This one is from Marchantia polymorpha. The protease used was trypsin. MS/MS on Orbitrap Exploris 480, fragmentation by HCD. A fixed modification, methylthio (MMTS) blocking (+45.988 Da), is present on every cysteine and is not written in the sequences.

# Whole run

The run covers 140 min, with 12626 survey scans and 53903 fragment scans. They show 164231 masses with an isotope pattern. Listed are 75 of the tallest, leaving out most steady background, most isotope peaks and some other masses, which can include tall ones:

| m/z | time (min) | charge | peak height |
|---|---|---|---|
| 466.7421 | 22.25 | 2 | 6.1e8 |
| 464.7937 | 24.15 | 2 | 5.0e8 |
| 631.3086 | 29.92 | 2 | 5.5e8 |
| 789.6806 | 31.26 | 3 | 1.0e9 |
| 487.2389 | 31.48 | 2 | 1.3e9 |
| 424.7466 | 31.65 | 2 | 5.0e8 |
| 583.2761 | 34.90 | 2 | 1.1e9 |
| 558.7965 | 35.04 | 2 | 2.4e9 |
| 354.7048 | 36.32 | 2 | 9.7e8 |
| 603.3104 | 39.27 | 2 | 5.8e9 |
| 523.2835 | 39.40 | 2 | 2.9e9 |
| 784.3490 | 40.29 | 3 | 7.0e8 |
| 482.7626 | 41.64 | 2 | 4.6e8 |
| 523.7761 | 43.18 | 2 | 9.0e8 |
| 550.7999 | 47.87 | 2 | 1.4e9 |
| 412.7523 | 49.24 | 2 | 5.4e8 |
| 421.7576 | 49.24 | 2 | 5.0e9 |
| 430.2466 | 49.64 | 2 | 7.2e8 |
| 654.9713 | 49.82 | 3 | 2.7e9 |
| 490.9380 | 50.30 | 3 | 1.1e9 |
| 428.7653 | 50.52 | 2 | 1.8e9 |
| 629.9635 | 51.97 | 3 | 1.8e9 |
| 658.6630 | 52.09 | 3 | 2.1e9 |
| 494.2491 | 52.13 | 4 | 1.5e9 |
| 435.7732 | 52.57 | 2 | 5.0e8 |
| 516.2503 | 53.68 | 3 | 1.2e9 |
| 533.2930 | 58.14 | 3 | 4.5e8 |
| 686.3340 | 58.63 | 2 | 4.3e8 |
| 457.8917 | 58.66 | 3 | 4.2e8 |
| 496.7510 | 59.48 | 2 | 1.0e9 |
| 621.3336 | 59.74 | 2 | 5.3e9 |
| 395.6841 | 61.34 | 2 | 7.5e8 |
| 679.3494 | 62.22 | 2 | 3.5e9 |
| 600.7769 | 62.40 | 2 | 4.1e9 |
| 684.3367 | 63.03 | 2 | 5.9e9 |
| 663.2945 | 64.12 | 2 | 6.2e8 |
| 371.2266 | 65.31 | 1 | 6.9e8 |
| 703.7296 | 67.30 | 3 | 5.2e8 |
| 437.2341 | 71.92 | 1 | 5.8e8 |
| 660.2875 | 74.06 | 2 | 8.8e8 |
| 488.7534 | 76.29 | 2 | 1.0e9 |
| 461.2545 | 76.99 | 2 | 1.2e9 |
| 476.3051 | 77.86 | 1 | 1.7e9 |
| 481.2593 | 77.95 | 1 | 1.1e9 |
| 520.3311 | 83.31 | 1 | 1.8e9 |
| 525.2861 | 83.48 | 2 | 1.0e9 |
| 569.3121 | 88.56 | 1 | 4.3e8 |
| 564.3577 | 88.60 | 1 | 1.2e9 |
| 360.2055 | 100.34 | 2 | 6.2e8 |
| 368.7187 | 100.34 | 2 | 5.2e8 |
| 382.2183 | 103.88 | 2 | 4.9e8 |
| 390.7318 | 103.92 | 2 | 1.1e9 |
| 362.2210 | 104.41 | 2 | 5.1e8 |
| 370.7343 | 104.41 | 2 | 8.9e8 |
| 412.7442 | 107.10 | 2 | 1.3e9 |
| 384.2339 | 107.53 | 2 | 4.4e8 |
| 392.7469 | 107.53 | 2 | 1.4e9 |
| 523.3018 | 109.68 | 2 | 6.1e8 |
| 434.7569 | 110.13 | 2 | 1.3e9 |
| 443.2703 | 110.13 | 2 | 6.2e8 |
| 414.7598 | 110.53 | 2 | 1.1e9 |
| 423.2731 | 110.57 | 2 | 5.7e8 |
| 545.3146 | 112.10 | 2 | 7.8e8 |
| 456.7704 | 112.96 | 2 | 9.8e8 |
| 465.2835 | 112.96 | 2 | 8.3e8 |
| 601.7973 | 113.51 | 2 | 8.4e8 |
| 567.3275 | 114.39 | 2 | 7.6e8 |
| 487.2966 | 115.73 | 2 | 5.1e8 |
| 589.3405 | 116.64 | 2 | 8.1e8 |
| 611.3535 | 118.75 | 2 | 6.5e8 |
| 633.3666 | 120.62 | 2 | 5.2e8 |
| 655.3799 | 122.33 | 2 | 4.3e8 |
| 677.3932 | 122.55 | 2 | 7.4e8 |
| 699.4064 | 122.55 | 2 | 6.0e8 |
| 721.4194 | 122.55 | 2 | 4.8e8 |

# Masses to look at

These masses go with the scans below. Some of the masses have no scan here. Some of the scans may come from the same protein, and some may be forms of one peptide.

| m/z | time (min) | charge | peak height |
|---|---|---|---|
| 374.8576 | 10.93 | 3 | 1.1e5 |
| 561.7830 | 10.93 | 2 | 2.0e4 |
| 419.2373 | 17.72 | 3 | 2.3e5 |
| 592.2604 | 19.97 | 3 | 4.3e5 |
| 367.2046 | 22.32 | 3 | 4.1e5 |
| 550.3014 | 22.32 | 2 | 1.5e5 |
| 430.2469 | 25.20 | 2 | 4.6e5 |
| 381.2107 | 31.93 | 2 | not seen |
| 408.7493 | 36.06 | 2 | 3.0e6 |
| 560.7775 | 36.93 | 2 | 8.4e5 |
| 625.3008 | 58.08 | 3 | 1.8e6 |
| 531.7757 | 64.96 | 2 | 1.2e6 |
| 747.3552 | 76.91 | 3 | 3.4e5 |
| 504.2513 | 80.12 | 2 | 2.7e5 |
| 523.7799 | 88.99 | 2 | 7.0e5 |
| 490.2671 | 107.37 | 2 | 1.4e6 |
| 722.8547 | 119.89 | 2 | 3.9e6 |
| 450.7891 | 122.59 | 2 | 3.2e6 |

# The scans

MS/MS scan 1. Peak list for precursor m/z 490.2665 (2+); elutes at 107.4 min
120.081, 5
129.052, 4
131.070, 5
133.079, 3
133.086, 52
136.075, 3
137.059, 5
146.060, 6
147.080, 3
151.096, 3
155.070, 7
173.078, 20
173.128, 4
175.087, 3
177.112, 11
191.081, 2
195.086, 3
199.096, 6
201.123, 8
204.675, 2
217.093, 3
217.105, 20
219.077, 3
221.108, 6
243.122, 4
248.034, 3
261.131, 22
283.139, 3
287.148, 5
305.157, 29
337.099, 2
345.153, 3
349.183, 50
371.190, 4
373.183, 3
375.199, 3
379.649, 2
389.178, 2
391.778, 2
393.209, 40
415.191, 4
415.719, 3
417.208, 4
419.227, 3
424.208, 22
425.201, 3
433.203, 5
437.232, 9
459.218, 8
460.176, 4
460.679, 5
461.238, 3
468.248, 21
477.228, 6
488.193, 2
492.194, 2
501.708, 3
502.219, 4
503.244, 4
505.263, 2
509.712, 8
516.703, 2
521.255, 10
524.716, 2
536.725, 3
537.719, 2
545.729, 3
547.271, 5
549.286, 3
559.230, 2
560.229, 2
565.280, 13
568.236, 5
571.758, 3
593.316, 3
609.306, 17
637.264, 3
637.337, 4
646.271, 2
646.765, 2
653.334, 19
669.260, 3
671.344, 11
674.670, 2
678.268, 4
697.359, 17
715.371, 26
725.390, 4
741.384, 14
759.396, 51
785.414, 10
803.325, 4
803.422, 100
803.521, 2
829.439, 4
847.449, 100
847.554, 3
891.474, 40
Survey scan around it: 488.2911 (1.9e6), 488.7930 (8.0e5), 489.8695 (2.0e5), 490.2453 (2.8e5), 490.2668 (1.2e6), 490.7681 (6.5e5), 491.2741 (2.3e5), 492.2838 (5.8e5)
Identified fragments: none made
Putative IDs: unassigned

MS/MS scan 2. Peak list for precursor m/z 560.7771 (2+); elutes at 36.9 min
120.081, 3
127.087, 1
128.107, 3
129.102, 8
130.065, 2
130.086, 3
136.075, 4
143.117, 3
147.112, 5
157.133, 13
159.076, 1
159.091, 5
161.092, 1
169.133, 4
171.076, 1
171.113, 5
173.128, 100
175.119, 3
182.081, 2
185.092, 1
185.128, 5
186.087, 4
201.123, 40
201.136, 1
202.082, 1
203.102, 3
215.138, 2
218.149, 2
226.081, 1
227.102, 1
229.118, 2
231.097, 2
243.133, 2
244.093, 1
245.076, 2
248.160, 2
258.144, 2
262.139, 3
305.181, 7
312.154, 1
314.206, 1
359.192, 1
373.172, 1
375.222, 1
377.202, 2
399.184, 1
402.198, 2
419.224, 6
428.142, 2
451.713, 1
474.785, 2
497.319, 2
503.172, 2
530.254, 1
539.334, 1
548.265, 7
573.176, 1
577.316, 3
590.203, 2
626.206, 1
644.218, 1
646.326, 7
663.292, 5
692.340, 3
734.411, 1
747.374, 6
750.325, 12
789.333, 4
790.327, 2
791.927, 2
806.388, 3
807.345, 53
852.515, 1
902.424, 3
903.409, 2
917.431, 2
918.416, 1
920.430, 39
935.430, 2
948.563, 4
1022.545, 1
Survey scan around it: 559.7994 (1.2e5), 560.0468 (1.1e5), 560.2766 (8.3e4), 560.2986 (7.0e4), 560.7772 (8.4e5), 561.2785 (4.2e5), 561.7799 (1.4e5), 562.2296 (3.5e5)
Identified fragments:
- y1-H2O, 129.102
- y1-NH3, 130.086
- internal LG-CO, 143.117
- y1, 147.112
- internal SA, 159.076
- internal LG, 171.113
- a2, 173.128
- b2, 201.123
- internal NS, 202.082
- y2, 218.149
- internal EN-H2O, 226.081
- internal EN, 244.093
- internal DE, 245.076
- internal LGS, 258.144
- y3, 305.181
- b3, 314.206
- internal LGSD, 373.172
- y4-NH3, 402.198
- y4, 419.224
- y9-H2O²⁺, 451.713
- y5-H2O, 530.254
- y5, 548.265
- y6, 663.292
- y7, 750.325
- y8-H2O, 789.333
- y8-NH3, 790.327
- y8, 807.345
- y9-H2O, 902.424
- b9, 903.409
- y9, 920.430
Putative IDs:
#1 SILGSDENSAK (0.99)
Source protein: Ubiquitin carboxyl-terminal hydrolase (AXG93_2543s1090, A0A176VKX3)

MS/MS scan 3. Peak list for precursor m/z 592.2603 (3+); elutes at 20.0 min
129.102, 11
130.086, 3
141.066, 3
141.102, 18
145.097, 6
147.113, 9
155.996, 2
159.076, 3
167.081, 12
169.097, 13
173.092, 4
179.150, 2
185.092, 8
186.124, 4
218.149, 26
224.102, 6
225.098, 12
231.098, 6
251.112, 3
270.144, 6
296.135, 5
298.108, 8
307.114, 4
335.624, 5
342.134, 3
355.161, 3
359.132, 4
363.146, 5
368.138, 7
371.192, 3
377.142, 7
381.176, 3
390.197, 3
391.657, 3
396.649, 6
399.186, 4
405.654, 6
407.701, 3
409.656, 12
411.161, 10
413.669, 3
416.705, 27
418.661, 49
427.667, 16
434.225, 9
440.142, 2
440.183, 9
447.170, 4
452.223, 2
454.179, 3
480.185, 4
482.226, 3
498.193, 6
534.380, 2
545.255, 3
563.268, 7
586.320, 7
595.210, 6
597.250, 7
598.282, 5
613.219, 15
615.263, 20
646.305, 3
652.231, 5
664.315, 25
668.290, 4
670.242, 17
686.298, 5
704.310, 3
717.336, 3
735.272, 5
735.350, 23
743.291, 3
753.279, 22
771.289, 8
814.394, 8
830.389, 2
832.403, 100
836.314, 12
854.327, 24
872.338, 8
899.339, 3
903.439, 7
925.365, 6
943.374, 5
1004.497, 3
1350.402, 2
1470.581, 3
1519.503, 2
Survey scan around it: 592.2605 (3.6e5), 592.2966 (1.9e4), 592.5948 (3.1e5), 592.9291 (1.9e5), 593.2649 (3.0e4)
Identified fragments:
- y1-H2O, 129.102
- y1-NH3, 130.086
- internal SA-H2O, 141.066
- internal AP-CO, 141.102
- internal TA-CO, 145.097
- y1, 147.113
- internal SA, 159.076
- internal AP, 169.097
- internal TA, 173.092
- y2, 218.149
- b2, 225.098
- internal TE, 231.098
- internal TAP, 270.144
- b3, 296.135
- b6-H2O²⁺, 298.108
- b6²⁺, 307.114
- b7²⁺, 335.624
- internal TTAP, 371.192
- b8-H2O²⁺, 377.142
- internal PATE, 399.186
- y8-H2O²⁺, 407.701
- b4, 411.161
- y8²⁺, 416.705
- b9-H2O²⁺, 427.667
- y4, 434.225
- internal TETD, 447.170
- y9²⁺, 452.223
- b5-H2O, 480.185
- b5, 498.193
- y5-H2O, 545.255
- y5, 563.268
- b6-H2O, 595.210
- b6, 613.219
- internal PATETD, 615.263
- y6-H2O, 646.305
- b7-H2O, 652.231
- y6, 664.315
- b7, 670.242
- y7-H2O, 717.336
- y7, 735.350
- a8, 743.291
- b8-H2O, 753.279
- b8, 771.289
- y8-H2O, 814.394
- y8, 832.403
- b9-H2O, 854.327
- b9, 872.338
- y9, 903.439
- b10-H2O, 925.365
- b10, 943.374
Putative IDs:
#1 HSADSDGTTAPATETDAK (0.99)
Source protein: Bidirectional sugar transporter SWEET (Mp_4g04860, A0AAF6B6G1)

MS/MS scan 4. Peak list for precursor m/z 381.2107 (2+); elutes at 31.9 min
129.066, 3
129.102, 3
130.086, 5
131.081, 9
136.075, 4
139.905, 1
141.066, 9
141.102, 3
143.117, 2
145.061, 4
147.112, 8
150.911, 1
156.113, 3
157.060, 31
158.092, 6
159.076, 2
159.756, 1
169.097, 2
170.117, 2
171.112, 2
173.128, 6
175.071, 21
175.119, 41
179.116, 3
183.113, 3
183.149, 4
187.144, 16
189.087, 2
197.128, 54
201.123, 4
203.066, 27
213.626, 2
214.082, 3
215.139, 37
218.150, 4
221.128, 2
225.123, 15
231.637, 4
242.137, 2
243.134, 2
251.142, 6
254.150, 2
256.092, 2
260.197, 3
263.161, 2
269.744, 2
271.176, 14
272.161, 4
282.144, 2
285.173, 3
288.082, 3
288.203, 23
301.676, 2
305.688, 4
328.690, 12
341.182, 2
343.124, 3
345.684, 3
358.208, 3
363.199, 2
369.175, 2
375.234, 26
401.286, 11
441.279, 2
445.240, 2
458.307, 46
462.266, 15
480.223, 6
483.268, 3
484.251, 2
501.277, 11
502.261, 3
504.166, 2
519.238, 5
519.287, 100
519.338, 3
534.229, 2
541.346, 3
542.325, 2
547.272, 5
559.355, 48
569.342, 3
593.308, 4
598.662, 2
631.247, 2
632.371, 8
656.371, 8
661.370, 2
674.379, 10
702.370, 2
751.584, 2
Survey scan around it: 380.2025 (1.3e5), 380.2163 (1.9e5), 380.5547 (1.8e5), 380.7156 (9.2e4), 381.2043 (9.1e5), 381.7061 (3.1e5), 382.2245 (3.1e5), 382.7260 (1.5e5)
Identified fragments:
- y1-NH3, 158.092
- a2, 175.071
- y1, 175.119
- b2, 203.066
- internal TGI-H2O, 254.150
- y2-NH3, 271.176
- internal TGI, 272.161
- y2, 288.203
- y6-H2O²⁺, 328.690
- b4-H2O, 343.124
- y3, 401.286
- y4-NH3, 441.279
- y4, 458.307
- y5-H2O, 541.346
- y5-NH3, 542.325
- y5, 559.355
- y6-H2O, 656.371
- y6, 674.379
Putative IDs:
#1 SDTGIIR (0.95)
Source protein: Protein LTV1 homolog (AXG93_1865s1110, A0A176WH87)

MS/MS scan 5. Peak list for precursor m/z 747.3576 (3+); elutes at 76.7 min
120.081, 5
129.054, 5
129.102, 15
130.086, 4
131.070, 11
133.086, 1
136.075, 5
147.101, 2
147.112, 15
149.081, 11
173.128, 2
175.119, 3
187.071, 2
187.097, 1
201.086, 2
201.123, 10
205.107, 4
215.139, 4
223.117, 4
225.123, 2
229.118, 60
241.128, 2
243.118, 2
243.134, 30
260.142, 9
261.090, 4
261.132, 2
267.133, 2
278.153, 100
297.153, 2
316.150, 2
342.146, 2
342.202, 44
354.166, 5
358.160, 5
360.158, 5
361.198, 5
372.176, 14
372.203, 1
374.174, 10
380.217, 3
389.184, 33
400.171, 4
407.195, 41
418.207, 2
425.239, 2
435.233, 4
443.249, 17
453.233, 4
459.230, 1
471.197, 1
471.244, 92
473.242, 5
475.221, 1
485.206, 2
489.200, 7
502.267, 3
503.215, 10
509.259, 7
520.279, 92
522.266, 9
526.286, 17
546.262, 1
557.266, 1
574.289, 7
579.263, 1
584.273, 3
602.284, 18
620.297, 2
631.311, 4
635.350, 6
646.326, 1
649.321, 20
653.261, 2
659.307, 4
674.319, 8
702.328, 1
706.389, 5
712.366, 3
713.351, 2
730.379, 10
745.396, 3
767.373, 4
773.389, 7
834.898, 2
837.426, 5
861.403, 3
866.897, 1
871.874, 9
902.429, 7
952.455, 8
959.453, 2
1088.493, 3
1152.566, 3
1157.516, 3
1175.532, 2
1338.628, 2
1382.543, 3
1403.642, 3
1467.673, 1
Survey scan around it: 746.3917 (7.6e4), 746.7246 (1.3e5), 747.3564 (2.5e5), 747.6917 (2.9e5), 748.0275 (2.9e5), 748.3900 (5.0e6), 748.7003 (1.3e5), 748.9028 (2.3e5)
Identified fragments:
- Imm-Y, 136.075
- y1, 175.119
- b4, 372.203
- y3-NH3, 418.207
- y3, 435.233
- b5, 459.230
- y4, 522.266
- b6, 546.262
- b12-H2O²⁺, 579.263
- y5, 635.350
- a7, 646.326
- b7, 674.319
- b14²⁺, 702.328
- y6, 706.389
- a8, 745.396
- b8, 773.389
- y7, 837.426
- b9, 902.429
- y8, 952.455
- b10, 959.453
- b11, 1088.493
- y10, 1152.566
- b12-H2O, 1157.516
- b12, 1175.532
- y12, 1338.628
- b14, 1403.642
- y13, 1467.673
Putative IDs:
#1 RGSASSQVEGESLDMALSPYR (0.90)
Source protein: Uncharacterized protein (AXG93_1823s1020, A0A176VWK6)

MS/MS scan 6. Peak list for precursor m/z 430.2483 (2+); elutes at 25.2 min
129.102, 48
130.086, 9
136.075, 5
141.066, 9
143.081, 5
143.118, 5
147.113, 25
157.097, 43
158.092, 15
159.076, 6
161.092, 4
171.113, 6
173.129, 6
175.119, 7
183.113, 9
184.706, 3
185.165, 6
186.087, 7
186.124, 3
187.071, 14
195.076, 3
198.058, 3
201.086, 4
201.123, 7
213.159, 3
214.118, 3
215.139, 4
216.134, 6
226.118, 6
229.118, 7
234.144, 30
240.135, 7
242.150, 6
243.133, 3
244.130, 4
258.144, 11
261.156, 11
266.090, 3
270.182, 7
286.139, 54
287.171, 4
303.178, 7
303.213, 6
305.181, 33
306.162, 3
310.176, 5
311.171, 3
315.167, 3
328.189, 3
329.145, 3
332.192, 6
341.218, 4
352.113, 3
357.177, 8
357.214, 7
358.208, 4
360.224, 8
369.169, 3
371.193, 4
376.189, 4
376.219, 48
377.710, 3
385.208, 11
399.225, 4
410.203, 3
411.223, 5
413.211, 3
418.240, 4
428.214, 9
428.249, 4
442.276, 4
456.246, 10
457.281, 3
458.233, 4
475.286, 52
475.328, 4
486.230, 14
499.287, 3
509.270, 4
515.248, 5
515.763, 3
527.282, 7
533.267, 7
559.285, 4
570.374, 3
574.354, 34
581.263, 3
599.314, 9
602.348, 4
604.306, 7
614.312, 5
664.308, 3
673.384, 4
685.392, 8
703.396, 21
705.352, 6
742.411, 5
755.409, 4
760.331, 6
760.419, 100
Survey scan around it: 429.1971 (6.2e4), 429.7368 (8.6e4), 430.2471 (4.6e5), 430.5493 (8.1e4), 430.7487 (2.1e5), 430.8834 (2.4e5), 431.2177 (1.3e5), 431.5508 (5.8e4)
Identified fragments:
- a2, 129.102
- y1-NH3, 130.086
- internal AS-H2O, 141.066
- internal AA, 143.081
- internal VA-CO, 143.118
- y1, 147.113
- b2, 157.097
- internal AS, 159.076
- internal VA, 171.113
- internal GE, 187.071
- internal EV-CO, 201.123
- y2-H2O, 216.134
- internal EV, 229.118
- y2, 234.144
- internal VAA, 242.150
- a3, 258.144
- internal VVA, 270.182
- b3, 286.139
- y3-H2O, 287.171
- y3, 305.181
- internal EVV-H2O, 310.176
- internal EVV, 328.189
- internal VVAA, 341.218
- a4, 357.214
- y4-H2O, 358.208
- y4, 376.219
- b4, 385.208
- internal EVVA, 399.225
- y5, 475.286
- y6, 574.354
- y7-H2O, 685.392
- y7, 703.396
- y8-H2O, 742.411
- y8, 760.419
Putative IDs:
#1 VGEVVAASK (0.99)
Source protein: Ubiquitin carboxyl-terminal hydrolase (AXG93_2543s1090, A0A176VKX3)

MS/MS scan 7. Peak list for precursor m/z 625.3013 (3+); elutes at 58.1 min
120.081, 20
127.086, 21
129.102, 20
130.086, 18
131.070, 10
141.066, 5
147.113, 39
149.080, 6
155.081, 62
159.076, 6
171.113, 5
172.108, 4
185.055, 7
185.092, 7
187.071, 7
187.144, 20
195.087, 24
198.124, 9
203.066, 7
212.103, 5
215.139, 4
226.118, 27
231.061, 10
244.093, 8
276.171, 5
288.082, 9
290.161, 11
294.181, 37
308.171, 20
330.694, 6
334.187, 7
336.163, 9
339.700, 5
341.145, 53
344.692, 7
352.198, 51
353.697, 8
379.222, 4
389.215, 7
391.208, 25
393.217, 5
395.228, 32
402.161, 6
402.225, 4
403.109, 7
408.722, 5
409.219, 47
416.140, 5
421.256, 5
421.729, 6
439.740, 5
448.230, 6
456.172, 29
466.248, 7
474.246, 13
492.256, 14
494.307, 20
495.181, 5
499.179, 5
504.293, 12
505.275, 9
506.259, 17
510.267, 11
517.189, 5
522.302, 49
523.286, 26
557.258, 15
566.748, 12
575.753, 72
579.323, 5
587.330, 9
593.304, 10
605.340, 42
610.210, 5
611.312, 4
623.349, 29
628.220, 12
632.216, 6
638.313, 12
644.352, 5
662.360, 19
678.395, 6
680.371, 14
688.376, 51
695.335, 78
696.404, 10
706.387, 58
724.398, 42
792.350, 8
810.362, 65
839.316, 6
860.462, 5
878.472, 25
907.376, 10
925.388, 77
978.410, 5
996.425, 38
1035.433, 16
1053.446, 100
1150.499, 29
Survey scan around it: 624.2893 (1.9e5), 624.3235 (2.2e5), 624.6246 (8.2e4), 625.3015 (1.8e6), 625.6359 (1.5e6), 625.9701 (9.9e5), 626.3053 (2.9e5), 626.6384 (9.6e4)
Identified fragments:
- Imm-F, 120.081
- internal PG-CO, 127.086
- y1-H2O, 129.102
- y1-NH3, 130.086
- y1, 147.113
- internal PG, 155.081
- internal AD-CO, 159.076
- internal GL, 171.113
- internal AD, 187.071
- a2, 187.144
- internal HG, 195.087
- internal DD-CO, 203.066
- b2, 215.139
- internal PGA, 226.118
- internal DD, 231.061
- internal DQ, 244.093
- y2-H2O, 276.171
- internal DDG, 288.082
- y2, 294.181
- internal LHG, 308.171
- b3-H2O, 334.187
- internal PGAD, 341.145
- b3, 352.198
- b7-H2O²⁺, 353.697
- b4-H2O, 391.208
- y3, 395.228
- internal GDQT, 402.161
- b8-H2O²⁺, 402.225
- internal DDGD, 403.109
- b4, 409.219
- internal DGDQ, 416.140
- internal LHGL, 421.256
- b9²⁺, 439.740
- internal PGADD, 456.172
- b10-H2O²⁺, 466.248
- a5, 494.307
- b5-H2O, 504.293
- y4-H2O, 505.275
- y4-NH3, 506.259
- b5, 522.302
- y4, 523.286
- y11-H2O²⁺, 566.748
- y11²⁺, 575.753
- b6-H2O, 605.340
- b6, 623.349
- y5, 638.313
- y6, 695.335
- a7, 696.404
- b7-H2O, 706.387
- b7, 724.398
- y7-H2O, 792.350
- y7, 810.362
- b9-H2O, 860.462
- b9, 878.472
- y8-H2O, 907.376
- y8, 925.388
- y9-H2O, 978.410
- y9, 996.425
- y10-H2O, 1035.433
- y10, 1053.446
- y11, 1150.499
Putative IDs:
#1 TLHGLTTPGADDGDQTFK (0.99)
Source protein: Plasma membrane ATPase (Mp_3g12440, A0AAF6B030)

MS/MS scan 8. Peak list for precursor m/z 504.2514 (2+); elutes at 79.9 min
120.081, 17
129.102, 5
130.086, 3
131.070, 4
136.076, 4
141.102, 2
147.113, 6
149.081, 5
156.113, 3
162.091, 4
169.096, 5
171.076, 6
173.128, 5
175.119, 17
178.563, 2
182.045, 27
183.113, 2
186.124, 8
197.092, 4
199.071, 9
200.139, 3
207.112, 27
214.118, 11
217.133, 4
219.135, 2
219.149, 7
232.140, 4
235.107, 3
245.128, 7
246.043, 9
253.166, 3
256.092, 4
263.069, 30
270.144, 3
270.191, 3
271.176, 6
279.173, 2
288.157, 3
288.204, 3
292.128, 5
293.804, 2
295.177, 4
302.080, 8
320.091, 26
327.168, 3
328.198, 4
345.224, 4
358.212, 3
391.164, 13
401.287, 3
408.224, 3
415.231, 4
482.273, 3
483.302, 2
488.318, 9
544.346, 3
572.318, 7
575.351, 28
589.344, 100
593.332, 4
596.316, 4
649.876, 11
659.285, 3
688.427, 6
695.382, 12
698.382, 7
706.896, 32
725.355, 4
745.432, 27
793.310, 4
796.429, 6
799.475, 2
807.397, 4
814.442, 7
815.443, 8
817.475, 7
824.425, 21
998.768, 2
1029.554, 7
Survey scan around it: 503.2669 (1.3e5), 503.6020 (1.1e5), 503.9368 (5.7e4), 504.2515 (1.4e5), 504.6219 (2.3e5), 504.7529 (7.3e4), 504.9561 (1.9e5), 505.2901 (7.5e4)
Identified fragments:
- Imm-F, 120.081
- y1, 175.119
- b2-CH4SO, 199.071
- y2, 232.140
- b3-CH4SO, 256.092
- b2, 263.069
- y5²⁺, 295.177
- b3-H2O, 302.080
- b3, 320.091
- y3-NH3, 328.198
- y3, 345.224
- internal PFL, 358.212
- internal PFLG, 415.231
- y5-NH3, 572.318
- y5, 589.344
- y7, 745.432
Putative IDs:
#1 DM(ox)GVPFLGR (0.99)
Source protein: Cytosolic Fe-S cluster assembly factor NBP35 (NBP35, A0A176VSU4)
Further peaks fit a co-eluting peptide: VNIRPDEISSIIR (3+, m/z 504.62): b2 214.118, y2 288.204, y3 401.287, b4 483.302, y4 488.318, y5 575.351, b6 695.382, y7 817.475, b7 824.425, y9 1029.554

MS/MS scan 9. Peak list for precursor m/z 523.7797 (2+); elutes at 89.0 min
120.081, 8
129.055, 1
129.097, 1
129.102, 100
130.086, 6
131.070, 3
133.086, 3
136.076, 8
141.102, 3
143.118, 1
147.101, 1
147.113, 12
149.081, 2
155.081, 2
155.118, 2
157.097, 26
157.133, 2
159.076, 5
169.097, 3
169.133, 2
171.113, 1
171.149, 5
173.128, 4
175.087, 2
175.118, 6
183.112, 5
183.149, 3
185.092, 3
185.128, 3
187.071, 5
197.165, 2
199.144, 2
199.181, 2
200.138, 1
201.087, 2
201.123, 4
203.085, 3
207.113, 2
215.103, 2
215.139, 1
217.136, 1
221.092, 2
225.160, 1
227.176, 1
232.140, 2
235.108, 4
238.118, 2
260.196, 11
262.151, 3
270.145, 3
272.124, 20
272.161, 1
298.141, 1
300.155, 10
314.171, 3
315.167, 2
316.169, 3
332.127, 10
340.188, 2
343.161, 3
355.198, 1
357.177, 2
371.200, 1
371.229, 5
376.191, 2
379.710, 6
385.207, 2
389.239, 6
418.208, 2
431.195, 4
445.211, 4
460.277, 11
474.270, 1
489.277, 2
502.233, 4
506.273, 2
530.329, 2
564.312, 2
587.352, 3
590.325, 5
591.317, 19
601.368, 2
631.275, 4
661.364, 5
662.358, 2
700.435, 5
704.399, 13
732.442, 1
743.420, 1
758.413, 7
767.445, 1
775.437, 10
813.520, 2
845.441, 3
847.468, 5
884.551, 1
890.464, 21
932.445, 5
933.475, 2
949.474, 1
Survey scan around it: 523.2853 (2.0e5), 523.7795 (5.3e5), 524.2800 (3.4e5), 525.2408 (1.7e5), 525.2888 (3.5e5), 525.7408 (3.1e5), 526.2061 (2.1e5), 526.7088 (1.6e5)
Identified fragments:
- a2, 129.102
- y1-NH3, 130.086
- y1, 147.113
- b2, 157.097
- internal AL-CO, 157.133
- internal DA-CO, 159.076
- internal AL, 185.128
- internal DA, 187.071
- internal AE, 201.087
- internal MA, 203.085
- internal VD, 215.103
- y2, 260.196
- b3, 272.124
- internal DAL, 300.155
- internal AEL, 314.171
- a4, 315.167
- internal ALM, 316.169
- internal MAE, 332.127
- b4, 343.161
- y3-H2O, 371.229
- y7-NH3²⁺, 379.710
- y3, 389.239
- internal DALM, 431.195
- internal LMAE, 445.211
- y4, 460.277
- y5, 591.317
- y6, 704.399
- y7-NH3, 758.413
- y7, 775.437
- y8, 890.464
Putative IDs:
#1 GVDALMAELK (0.99)
Source protein: malate dehydrogenase (AXG93_3756s1060, A0A176VFG8)

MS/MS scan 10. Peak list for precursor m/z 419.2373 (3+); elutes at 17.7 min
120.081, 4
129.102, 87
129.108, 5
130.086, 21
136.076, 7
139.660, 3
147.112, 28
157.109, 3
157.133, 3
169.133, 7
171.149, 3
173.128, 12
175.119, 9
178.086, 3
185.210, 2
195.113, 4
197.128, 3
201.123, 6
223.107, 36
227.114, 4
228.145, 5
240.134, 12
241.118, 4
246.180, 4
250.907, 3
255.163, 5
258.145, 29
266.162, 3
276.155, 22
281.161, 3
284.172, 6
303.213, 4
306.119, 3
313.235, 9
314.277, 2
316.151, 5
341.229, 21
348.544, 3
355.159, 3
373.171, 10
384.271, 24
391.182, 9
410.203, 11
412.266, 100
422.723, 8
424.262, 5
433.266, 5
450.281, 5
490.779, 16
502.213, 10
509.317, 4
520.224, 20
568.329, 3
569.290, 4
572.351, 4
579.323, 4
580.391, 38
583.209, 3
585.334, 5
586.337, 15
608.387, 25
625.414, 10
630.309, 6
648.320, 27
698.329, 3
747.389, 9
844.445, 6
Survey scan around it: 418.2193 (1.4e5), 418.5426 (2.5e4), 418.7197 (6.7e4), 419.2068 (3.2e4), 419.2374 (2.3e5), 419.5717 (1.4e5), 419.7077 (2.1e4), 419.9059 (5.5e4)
Identified fragments:
- y1-H2O, 129.102
- y1-NH3, 130.086
- y1, 147.112
- internal PV-CO, 169.133
- internal PV, 197.128
- b2, 228.145
- b5²⁺, 255.163
- y2-H2O, 258.145
- y2, 276.155
- a3, 313.235
- y5-NH3²⁺, 316.151
- b3, 341.229
- y3-H2O, 373.171
- a4, 384.271
- y3, 391.182
- b4, 412.266
- y7²⁺, 422.723
- b8-H2O²⁺, 424.262
- b8²⁺, 433.266
- b9²⁺, 490.779
- y4-H2O, 502.213
- b5, 509.317
- y4, 520.224
- internal PVKED, 569.290
- a6, 580.391
- b6, 608.387
- y5-H2O, 630.309
- y5, 648.320
- y6, 747.389
- y7, 844.445
Putative IDs:
#1 RALAPVKEDEK (0.99)
Source protein: Protein LTV1 homolog (AXG93_1865s1110, A0A176WH87)

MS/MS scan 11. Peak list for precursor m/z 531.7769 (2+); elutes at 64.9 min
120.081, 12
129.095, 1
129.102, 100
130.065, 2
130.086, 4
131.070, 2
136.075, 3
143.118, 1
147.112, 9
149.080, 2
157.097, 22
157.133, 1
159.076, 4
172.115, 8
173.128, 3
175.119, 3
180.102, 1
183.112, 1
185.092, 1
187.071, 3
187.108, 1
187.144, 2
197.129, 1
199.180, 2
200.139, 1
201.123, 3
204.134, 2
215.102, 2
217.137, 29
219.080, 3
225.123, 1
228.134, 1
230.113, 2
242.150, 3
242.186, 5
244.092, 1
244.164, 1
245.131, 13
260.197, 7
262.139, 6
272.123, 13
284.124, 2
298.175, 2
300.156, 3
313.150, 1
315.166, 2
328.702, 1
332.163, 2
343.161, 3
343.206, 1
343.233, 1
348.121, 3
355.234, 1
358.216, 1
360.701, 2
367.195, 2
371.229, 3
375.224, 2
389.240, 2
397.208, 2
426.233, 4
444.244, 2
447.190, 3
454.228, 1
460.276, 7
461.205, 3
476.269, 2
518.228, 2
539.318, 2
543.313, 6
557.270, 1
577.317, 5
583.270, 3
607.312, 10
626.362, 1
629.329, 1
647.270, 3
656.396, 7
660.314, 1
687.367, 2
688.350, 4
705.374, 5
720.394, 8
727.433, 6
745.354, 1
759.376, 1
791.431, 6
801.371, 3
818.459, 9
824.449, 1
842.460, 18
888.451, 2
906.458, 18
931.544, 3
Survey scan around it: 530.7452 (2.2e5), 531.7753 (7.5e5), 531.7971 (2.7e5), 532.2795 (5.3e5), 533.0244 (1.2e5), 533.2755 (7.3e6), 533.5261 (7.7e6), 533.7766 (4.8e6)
Relative to scan 9, this peptide measures about 15.99 Da heavier. Shared peaks include scan 9's b2, b3, b4, y1, y2, y3 and y4. Shifted by that mass: scan 9's y5 to 607.312, y6 to 720.394, y7 to 791.431, y8 to 906.458.
Identified fragments:
- a2, 129.102
- y1-NH3, 130.086
- y1, 147.112
- b2, 157.097
- internal DA-CO, 159.076
- internal DA, 187.071
- internal VD-CO, 187.108
- internal VD, 215.102
- internal M(ox)A, 219.080
- y2-H2O, 242.186
- y2, 260.197
- b3, 272.123
- internal DAL, 300.156
- a4, 315.166
- y6-CH4SO²⁺, 328.702
- internal ALM(ox), 332.163
- b4, 343.161
- internal M(ox)AE, 348.121
- y6²⁺, 360.701
- y3-H2O, 371.229
- y3, 389.240
- internal DALM(ox), 447.190
- y4, 460.276
- internal LM(ox)AE, 461.205
- y5-CH4SO, 543.313
- y5, 607.312
- y6-CH4SO, 656.396
- y6, 720.394
- y7-CH4SO, 727.433
- y7, 791.431
- y8-CH4SO, 842.460
- y8-H2O, 888.451
- y8, 906.458
Putative IDs:
#1 GVDALM(ox)AELK (0.99)
Source protein: malate dehydrogenase (AXG93_3756s1060, A0A176VFG8)

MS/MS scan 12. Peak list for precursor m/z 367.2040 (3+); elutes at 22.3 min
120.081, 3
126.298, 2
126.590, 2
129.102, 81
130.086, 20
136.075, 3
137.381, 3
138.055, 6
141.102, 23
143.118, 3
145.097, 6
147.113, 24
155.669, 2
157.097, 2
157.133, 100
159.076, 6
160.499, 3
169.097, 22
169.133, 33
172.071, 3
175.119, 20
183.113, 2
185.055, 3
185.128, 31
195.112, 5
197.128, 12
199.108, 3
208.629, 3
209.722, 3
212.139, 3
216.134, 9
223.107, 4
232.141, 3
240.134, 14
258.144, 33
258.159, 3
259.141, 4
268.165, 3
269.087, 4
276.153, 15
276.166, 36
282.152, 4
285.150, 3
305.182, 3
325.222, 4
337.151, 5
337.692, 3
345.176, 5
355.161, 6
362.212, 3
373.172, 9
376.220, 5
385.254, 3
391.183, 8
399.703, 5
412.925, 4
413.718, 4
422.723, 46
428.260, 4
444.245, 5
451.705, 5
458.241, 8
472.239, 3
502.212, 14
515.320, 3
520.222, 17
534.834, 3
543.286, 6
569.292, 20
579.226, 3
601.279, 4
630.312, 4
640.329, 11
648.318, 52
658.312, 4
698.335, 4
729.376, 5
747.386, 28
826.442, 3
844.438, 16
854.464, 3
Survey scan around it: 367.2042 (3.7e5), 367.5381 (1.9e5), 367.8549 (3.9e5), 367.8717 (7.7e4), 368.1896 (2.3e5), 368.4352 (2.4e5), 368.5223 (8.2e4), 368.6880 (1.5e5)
Relative to scan 10, this peptide measures about 156.10 Da lighter. Recurring here: that scan's y1, y2, y3, y4, y5, y6, y7 and y7²⁺. Shifted by that mass: scan 10's b3 to 185.128 (b2 here).
Identified fragments:
- y1-H2O, 129.102
- y1-NH3, 130.086
- internal AP-CO, 141.102
- y1, 147.113
- a2, 157.133
- internal AP, 169.097
- internal PV-CO, 169.133
- b2, 185.128
- internal PV, 197.128
- y2-H2O, 258.144
- internal APV, 268.165
- y2, 276.153
- y7³⁺, 282.152
- internal PVK, 325.222
- y3-H2O, 373.172
- y3, 391.183
- y7-H2O²⁺, 413.718
- y7²⁺, 422.723
- y8²⁺, 458.241
- internal VKED, 472.239
- y4-H2O, 502.212
- y4, 520.222
- internal PVKED, 569.292
- y5-H2O, 630.312
- y5, 648.318
- internal PVKEDE, 698.335
- y6-H2O, 729.376
- y6, 747.386
- y7, 844.438
Putative IDs:
#1 ALAPVKEDEK (0.99)
Source protein: Protein LTV1 homolog (AXG93_1865s1110, A0A176WH87)

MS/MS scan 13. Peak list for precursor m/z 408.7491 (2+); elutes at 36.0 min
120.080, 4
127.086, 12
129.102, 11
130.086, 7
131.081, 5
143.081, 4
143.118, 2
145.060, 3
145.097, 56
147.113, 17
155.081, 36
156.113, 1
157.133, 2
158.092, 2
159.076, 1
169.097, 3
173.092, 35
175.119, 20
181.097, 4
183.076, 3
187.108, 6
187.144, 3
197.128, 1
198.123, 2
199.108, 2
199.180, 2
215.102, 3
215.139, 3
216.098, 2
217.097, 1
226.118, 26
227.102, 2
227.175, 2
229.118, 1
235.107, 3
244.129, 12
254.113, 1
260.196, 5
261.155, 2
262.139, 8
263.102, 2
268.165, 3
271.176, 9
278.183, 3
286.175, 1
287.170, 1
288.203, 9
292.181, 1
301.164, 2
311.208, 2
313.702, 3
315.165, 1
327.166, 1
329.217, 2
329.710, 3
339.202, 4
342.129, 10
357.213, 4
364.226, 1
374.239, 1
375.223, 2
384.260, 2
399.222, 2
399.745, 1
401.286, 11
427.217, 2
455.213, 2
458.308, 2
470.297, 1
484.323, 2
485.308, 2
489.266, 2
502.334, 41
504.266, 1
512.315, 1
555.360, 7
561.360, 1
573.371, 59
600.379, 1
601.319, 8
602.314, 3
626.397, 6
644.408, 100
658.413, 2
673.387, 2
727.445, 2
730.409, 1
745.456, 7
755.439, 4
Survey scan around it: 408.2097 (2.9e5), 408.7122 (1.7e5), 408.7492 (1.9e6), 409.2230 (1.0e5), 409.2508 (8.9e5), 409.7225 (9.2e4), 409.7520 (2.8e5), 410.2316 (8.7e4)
Identified fragments:
- internal AA, 143.081
- a2, 145.097
- b2-H2O, 155.081
- y1-NH3, 158.092
- b2, 173.092
- y1, 175.119
- internal TI-CO, 187.144
- internal TI-H2O, 197.128
- internal II-CO, 199.180
- internal TI, 215.139
- b3-H2O, 226.118
- internal II, 227.175
- b3, 244.129
- internal ATI-H2O, 268.165
- y2-NH3, 271.176
- y5-H2O²⁺, 278.183
- internal ATI, 286.175
- a4, 287.170
- y2, 288.203
- y6-H2O²⁺, 313.702
- b4, 315.165
- internal AATI, 357.213
- y7-H2O²⁺, 364.226
- y3-NH3, 384.260
- prec-H2O²⁺, 399.745
- y3, 401.286
- y4-H2O, 484.323
- y4-NH3, 485.308
- y4, 502.334
- y5-H2O, 555.360
- y5, 573.371
- y6-H2O, 626.397
- y6, 644.408
- y7-H2O, 727.445
- y7, 745.456
Putative IDs:
#1 ATAATIIR (0.99)
Source protein: AMP deaminase (Mp_6g15060, A0AAF6BS72)
Further peaks fit a co-eluting peptide: SGALDLNK (2+, m/z 409.22): b2 145.060, y1 147.113, b3 216.098, y2 261.155, y3 374.239, y4 489.266, y6 673.387, y7 730.409

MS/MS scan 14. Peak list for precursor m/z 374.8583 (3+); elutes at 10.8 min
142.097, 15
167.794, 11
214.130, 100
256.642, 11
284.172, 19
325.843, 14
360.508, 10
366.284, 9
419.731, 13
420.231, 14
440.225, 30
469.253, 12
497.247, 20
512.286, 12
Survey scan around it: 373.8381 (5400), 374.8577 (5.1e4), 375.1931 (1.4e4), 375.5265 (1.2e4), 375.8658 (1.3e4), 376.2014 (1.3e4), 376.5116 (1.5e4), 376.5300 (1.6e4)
Identified fragments:
- b2, 214.130
- y4²⁺, 256.642
- y2, 284.172
- b4, 440.225
- a5, 469.253
- b5, 497.247
- y4, 512.286
Putative IDs:
#1 RGPEGNDIHK (0.98)
Source protein: AMP deaminase (Mp_6g15060, A0AAF6BS72)

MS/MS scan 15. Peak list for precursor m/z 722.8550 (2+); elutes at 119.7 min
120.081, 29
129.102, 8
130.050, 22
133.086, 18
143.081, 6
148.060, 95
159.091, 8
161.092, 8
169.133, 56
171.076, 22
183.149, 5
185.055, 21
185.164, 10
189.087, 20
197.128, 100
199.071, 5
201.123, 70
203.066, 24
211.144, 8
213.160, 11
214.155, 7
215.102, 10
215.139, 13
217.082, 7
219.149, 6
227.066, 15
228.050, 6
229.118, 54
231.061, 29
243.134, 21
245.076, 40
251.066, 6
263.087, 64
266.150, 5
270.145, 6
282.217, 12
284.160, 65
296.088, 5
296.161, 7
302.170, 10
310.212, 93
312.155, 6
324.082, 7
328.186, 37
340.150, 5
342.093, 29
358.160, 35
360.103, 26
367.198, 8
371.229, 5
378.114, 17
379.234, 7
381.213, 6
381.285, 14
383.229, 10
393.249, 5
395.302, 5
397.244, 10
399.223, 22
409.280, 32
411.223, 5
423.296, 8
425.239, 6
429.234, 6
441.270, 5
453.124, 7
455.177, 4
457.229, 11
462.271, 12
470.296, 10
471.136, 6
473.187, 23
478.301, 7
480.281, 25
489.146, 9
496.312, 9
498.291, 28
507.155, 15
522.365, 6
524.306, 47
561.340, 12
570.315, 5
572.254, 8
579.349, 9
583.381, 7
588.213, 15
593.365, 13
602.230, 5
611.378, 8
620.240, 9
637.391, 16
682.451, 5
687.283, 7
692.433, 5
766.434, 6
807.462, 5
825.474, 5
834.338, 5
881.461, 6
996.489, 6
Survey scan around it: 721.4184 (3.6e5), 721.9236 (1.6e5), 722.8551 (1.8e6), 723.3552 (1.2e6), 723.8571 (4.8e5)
Identified fragments:
- y1-H2O, 130.050
- y1, 148.060
- a2, 161.092
- b2-H2O, 171.076
- b2, 189.087
- y2-H2O, 245.076
- y2, 263.087
- b3-H2O, 284.160
- b3, 302.170
- internal LPV, 310.212
- internal IVD, 328.186
- internal DLE-H2O, 340.150
- internal DLE, 358.160
- y3-H2O, 360.103
- a4, 371.229
- y3, 378.114
- b4-H2O, 381.213
- b4, 399.223
- internal PVIV, 409.280
- internal LPVI, 423.296
- internal IVDL, 441.270
- internal VDLE, 457.229
- a5, 470.296
- internal DLED, 473.187
- b5-H2O, 480.281
- y4-H2O, 489.146
- b5, 498.291
- y4, 507.155
- internal PVIVD, 524.306
- a6, 583.381
- b6-H2O, 593.365
- y5-H2O, 602.230
- b6, 611.378
- y5, 620.240
- internal PVIVDL, 637.391
- b7-H2O, 692.433
- b8-H2O, 807.462
- b8, 825.474
- y7, 834.338
Putative IDs:
#1 STLPVIVDLEDDE (0.99)
Source protein: Uncharacterized protein (AXG93_1823s1020, A0A176VWK6)

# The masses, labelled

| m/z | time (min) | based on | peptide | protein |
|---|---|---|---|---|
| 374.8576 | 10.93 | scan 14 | RGPEGNDIHK | AMP deaminase (A0AAF6BS72) |
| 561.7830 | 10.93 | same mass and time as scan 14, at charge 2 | RGPEGNDIHK | AMP deaminase (A0AAF6BS72) |
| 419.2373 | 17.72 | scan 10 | RALAPVKEDEK | Protein LTV1 homolog (A0A176WH87) |
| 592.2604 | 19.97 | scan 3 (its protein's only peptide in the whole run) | HSADSDGTTAPATETDAK | Bidirectional sugar transporter SWEET (A0AAF6B6G1) (rests on one peptide) |
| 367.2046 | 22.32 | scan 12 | ALAPVKEDEK | Protein LTV1 homolog (A0A176WH87) |
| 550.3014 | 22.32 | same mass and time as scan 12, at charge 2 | ALAPVKEDEK | Protein LTV1 homolog (A0A176WH87) |
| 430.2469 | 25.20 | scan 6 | VGEVVAASK | Ubiquitin carboxyl-terminal hydrolase (A0A176VKX3) |
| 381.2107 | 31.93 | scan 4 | SDTGIIR | Protein LTV1 homolog (A0A176WH87) |
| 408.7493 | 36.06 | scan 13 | ATAATIIR | AMP deaminase (A0AAF6BS72) |
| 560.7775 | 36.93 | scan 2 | SILGSDENSAK | Ubiquitin carboxyl-terminal hydrolase (A0A176VKX3) |
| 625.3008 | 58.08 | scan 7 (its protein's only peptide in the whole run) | TLHGLTTPGADDGDQTFK | Plasma membrane ATPase (A0AAF6B030) (rests on one peptide) |
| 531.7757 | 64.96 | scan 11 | GVDALM(ox)AELK | malate dehydrogenase (A0A176VFG8) |
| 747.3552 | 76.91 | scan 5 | RGSASSQVEGESLDMALSPYR | Uncharacterized protein (A0A176VWK6) |
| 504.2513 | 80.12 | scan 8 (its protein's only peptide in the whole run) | DM(ox)GVPFLGR | NBP35 (rests on one peptide) |
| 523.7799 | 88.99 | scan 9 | GVDALMAELK | malate dehydrogenase (A0A176VFG8) |
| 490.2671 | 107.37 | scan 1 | unknown | - |
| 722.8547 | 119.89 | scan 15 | STLPVIVDLEDDE | Uncharacterized protein (A0A176VWK6) |
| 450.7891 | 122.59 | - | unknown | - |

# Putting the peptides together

- Scans 2 and 6: 2 peptides of Ubiquitin carboxyl-terminal hydrolase (AXG93_2543s1090, A0A176VKX3). These scans cover residues 439-449 and 786-794 of its 912 residues.
- Scans 4, 10 and 12: 3 peptides of Protein LTV1 homolog (AXG93_1865s1110, A0A176WH87). These scans cover residues 471-477 and 492-502 of its 576 residues.
- Scans 5 and 15: 2 peptides of Uncharacterized protein (AXG93_1823s1020, A0A176VWK6). These scans cover residues 1866-1886 and 1893-1905 of its 1905 residues.
- Scans 13 and 14: 2 peptides of AMP deaminase (Mp_6g15060, A0AAF6BS72). These scans cover residues 222-229 and 826-835 of its 870 residues.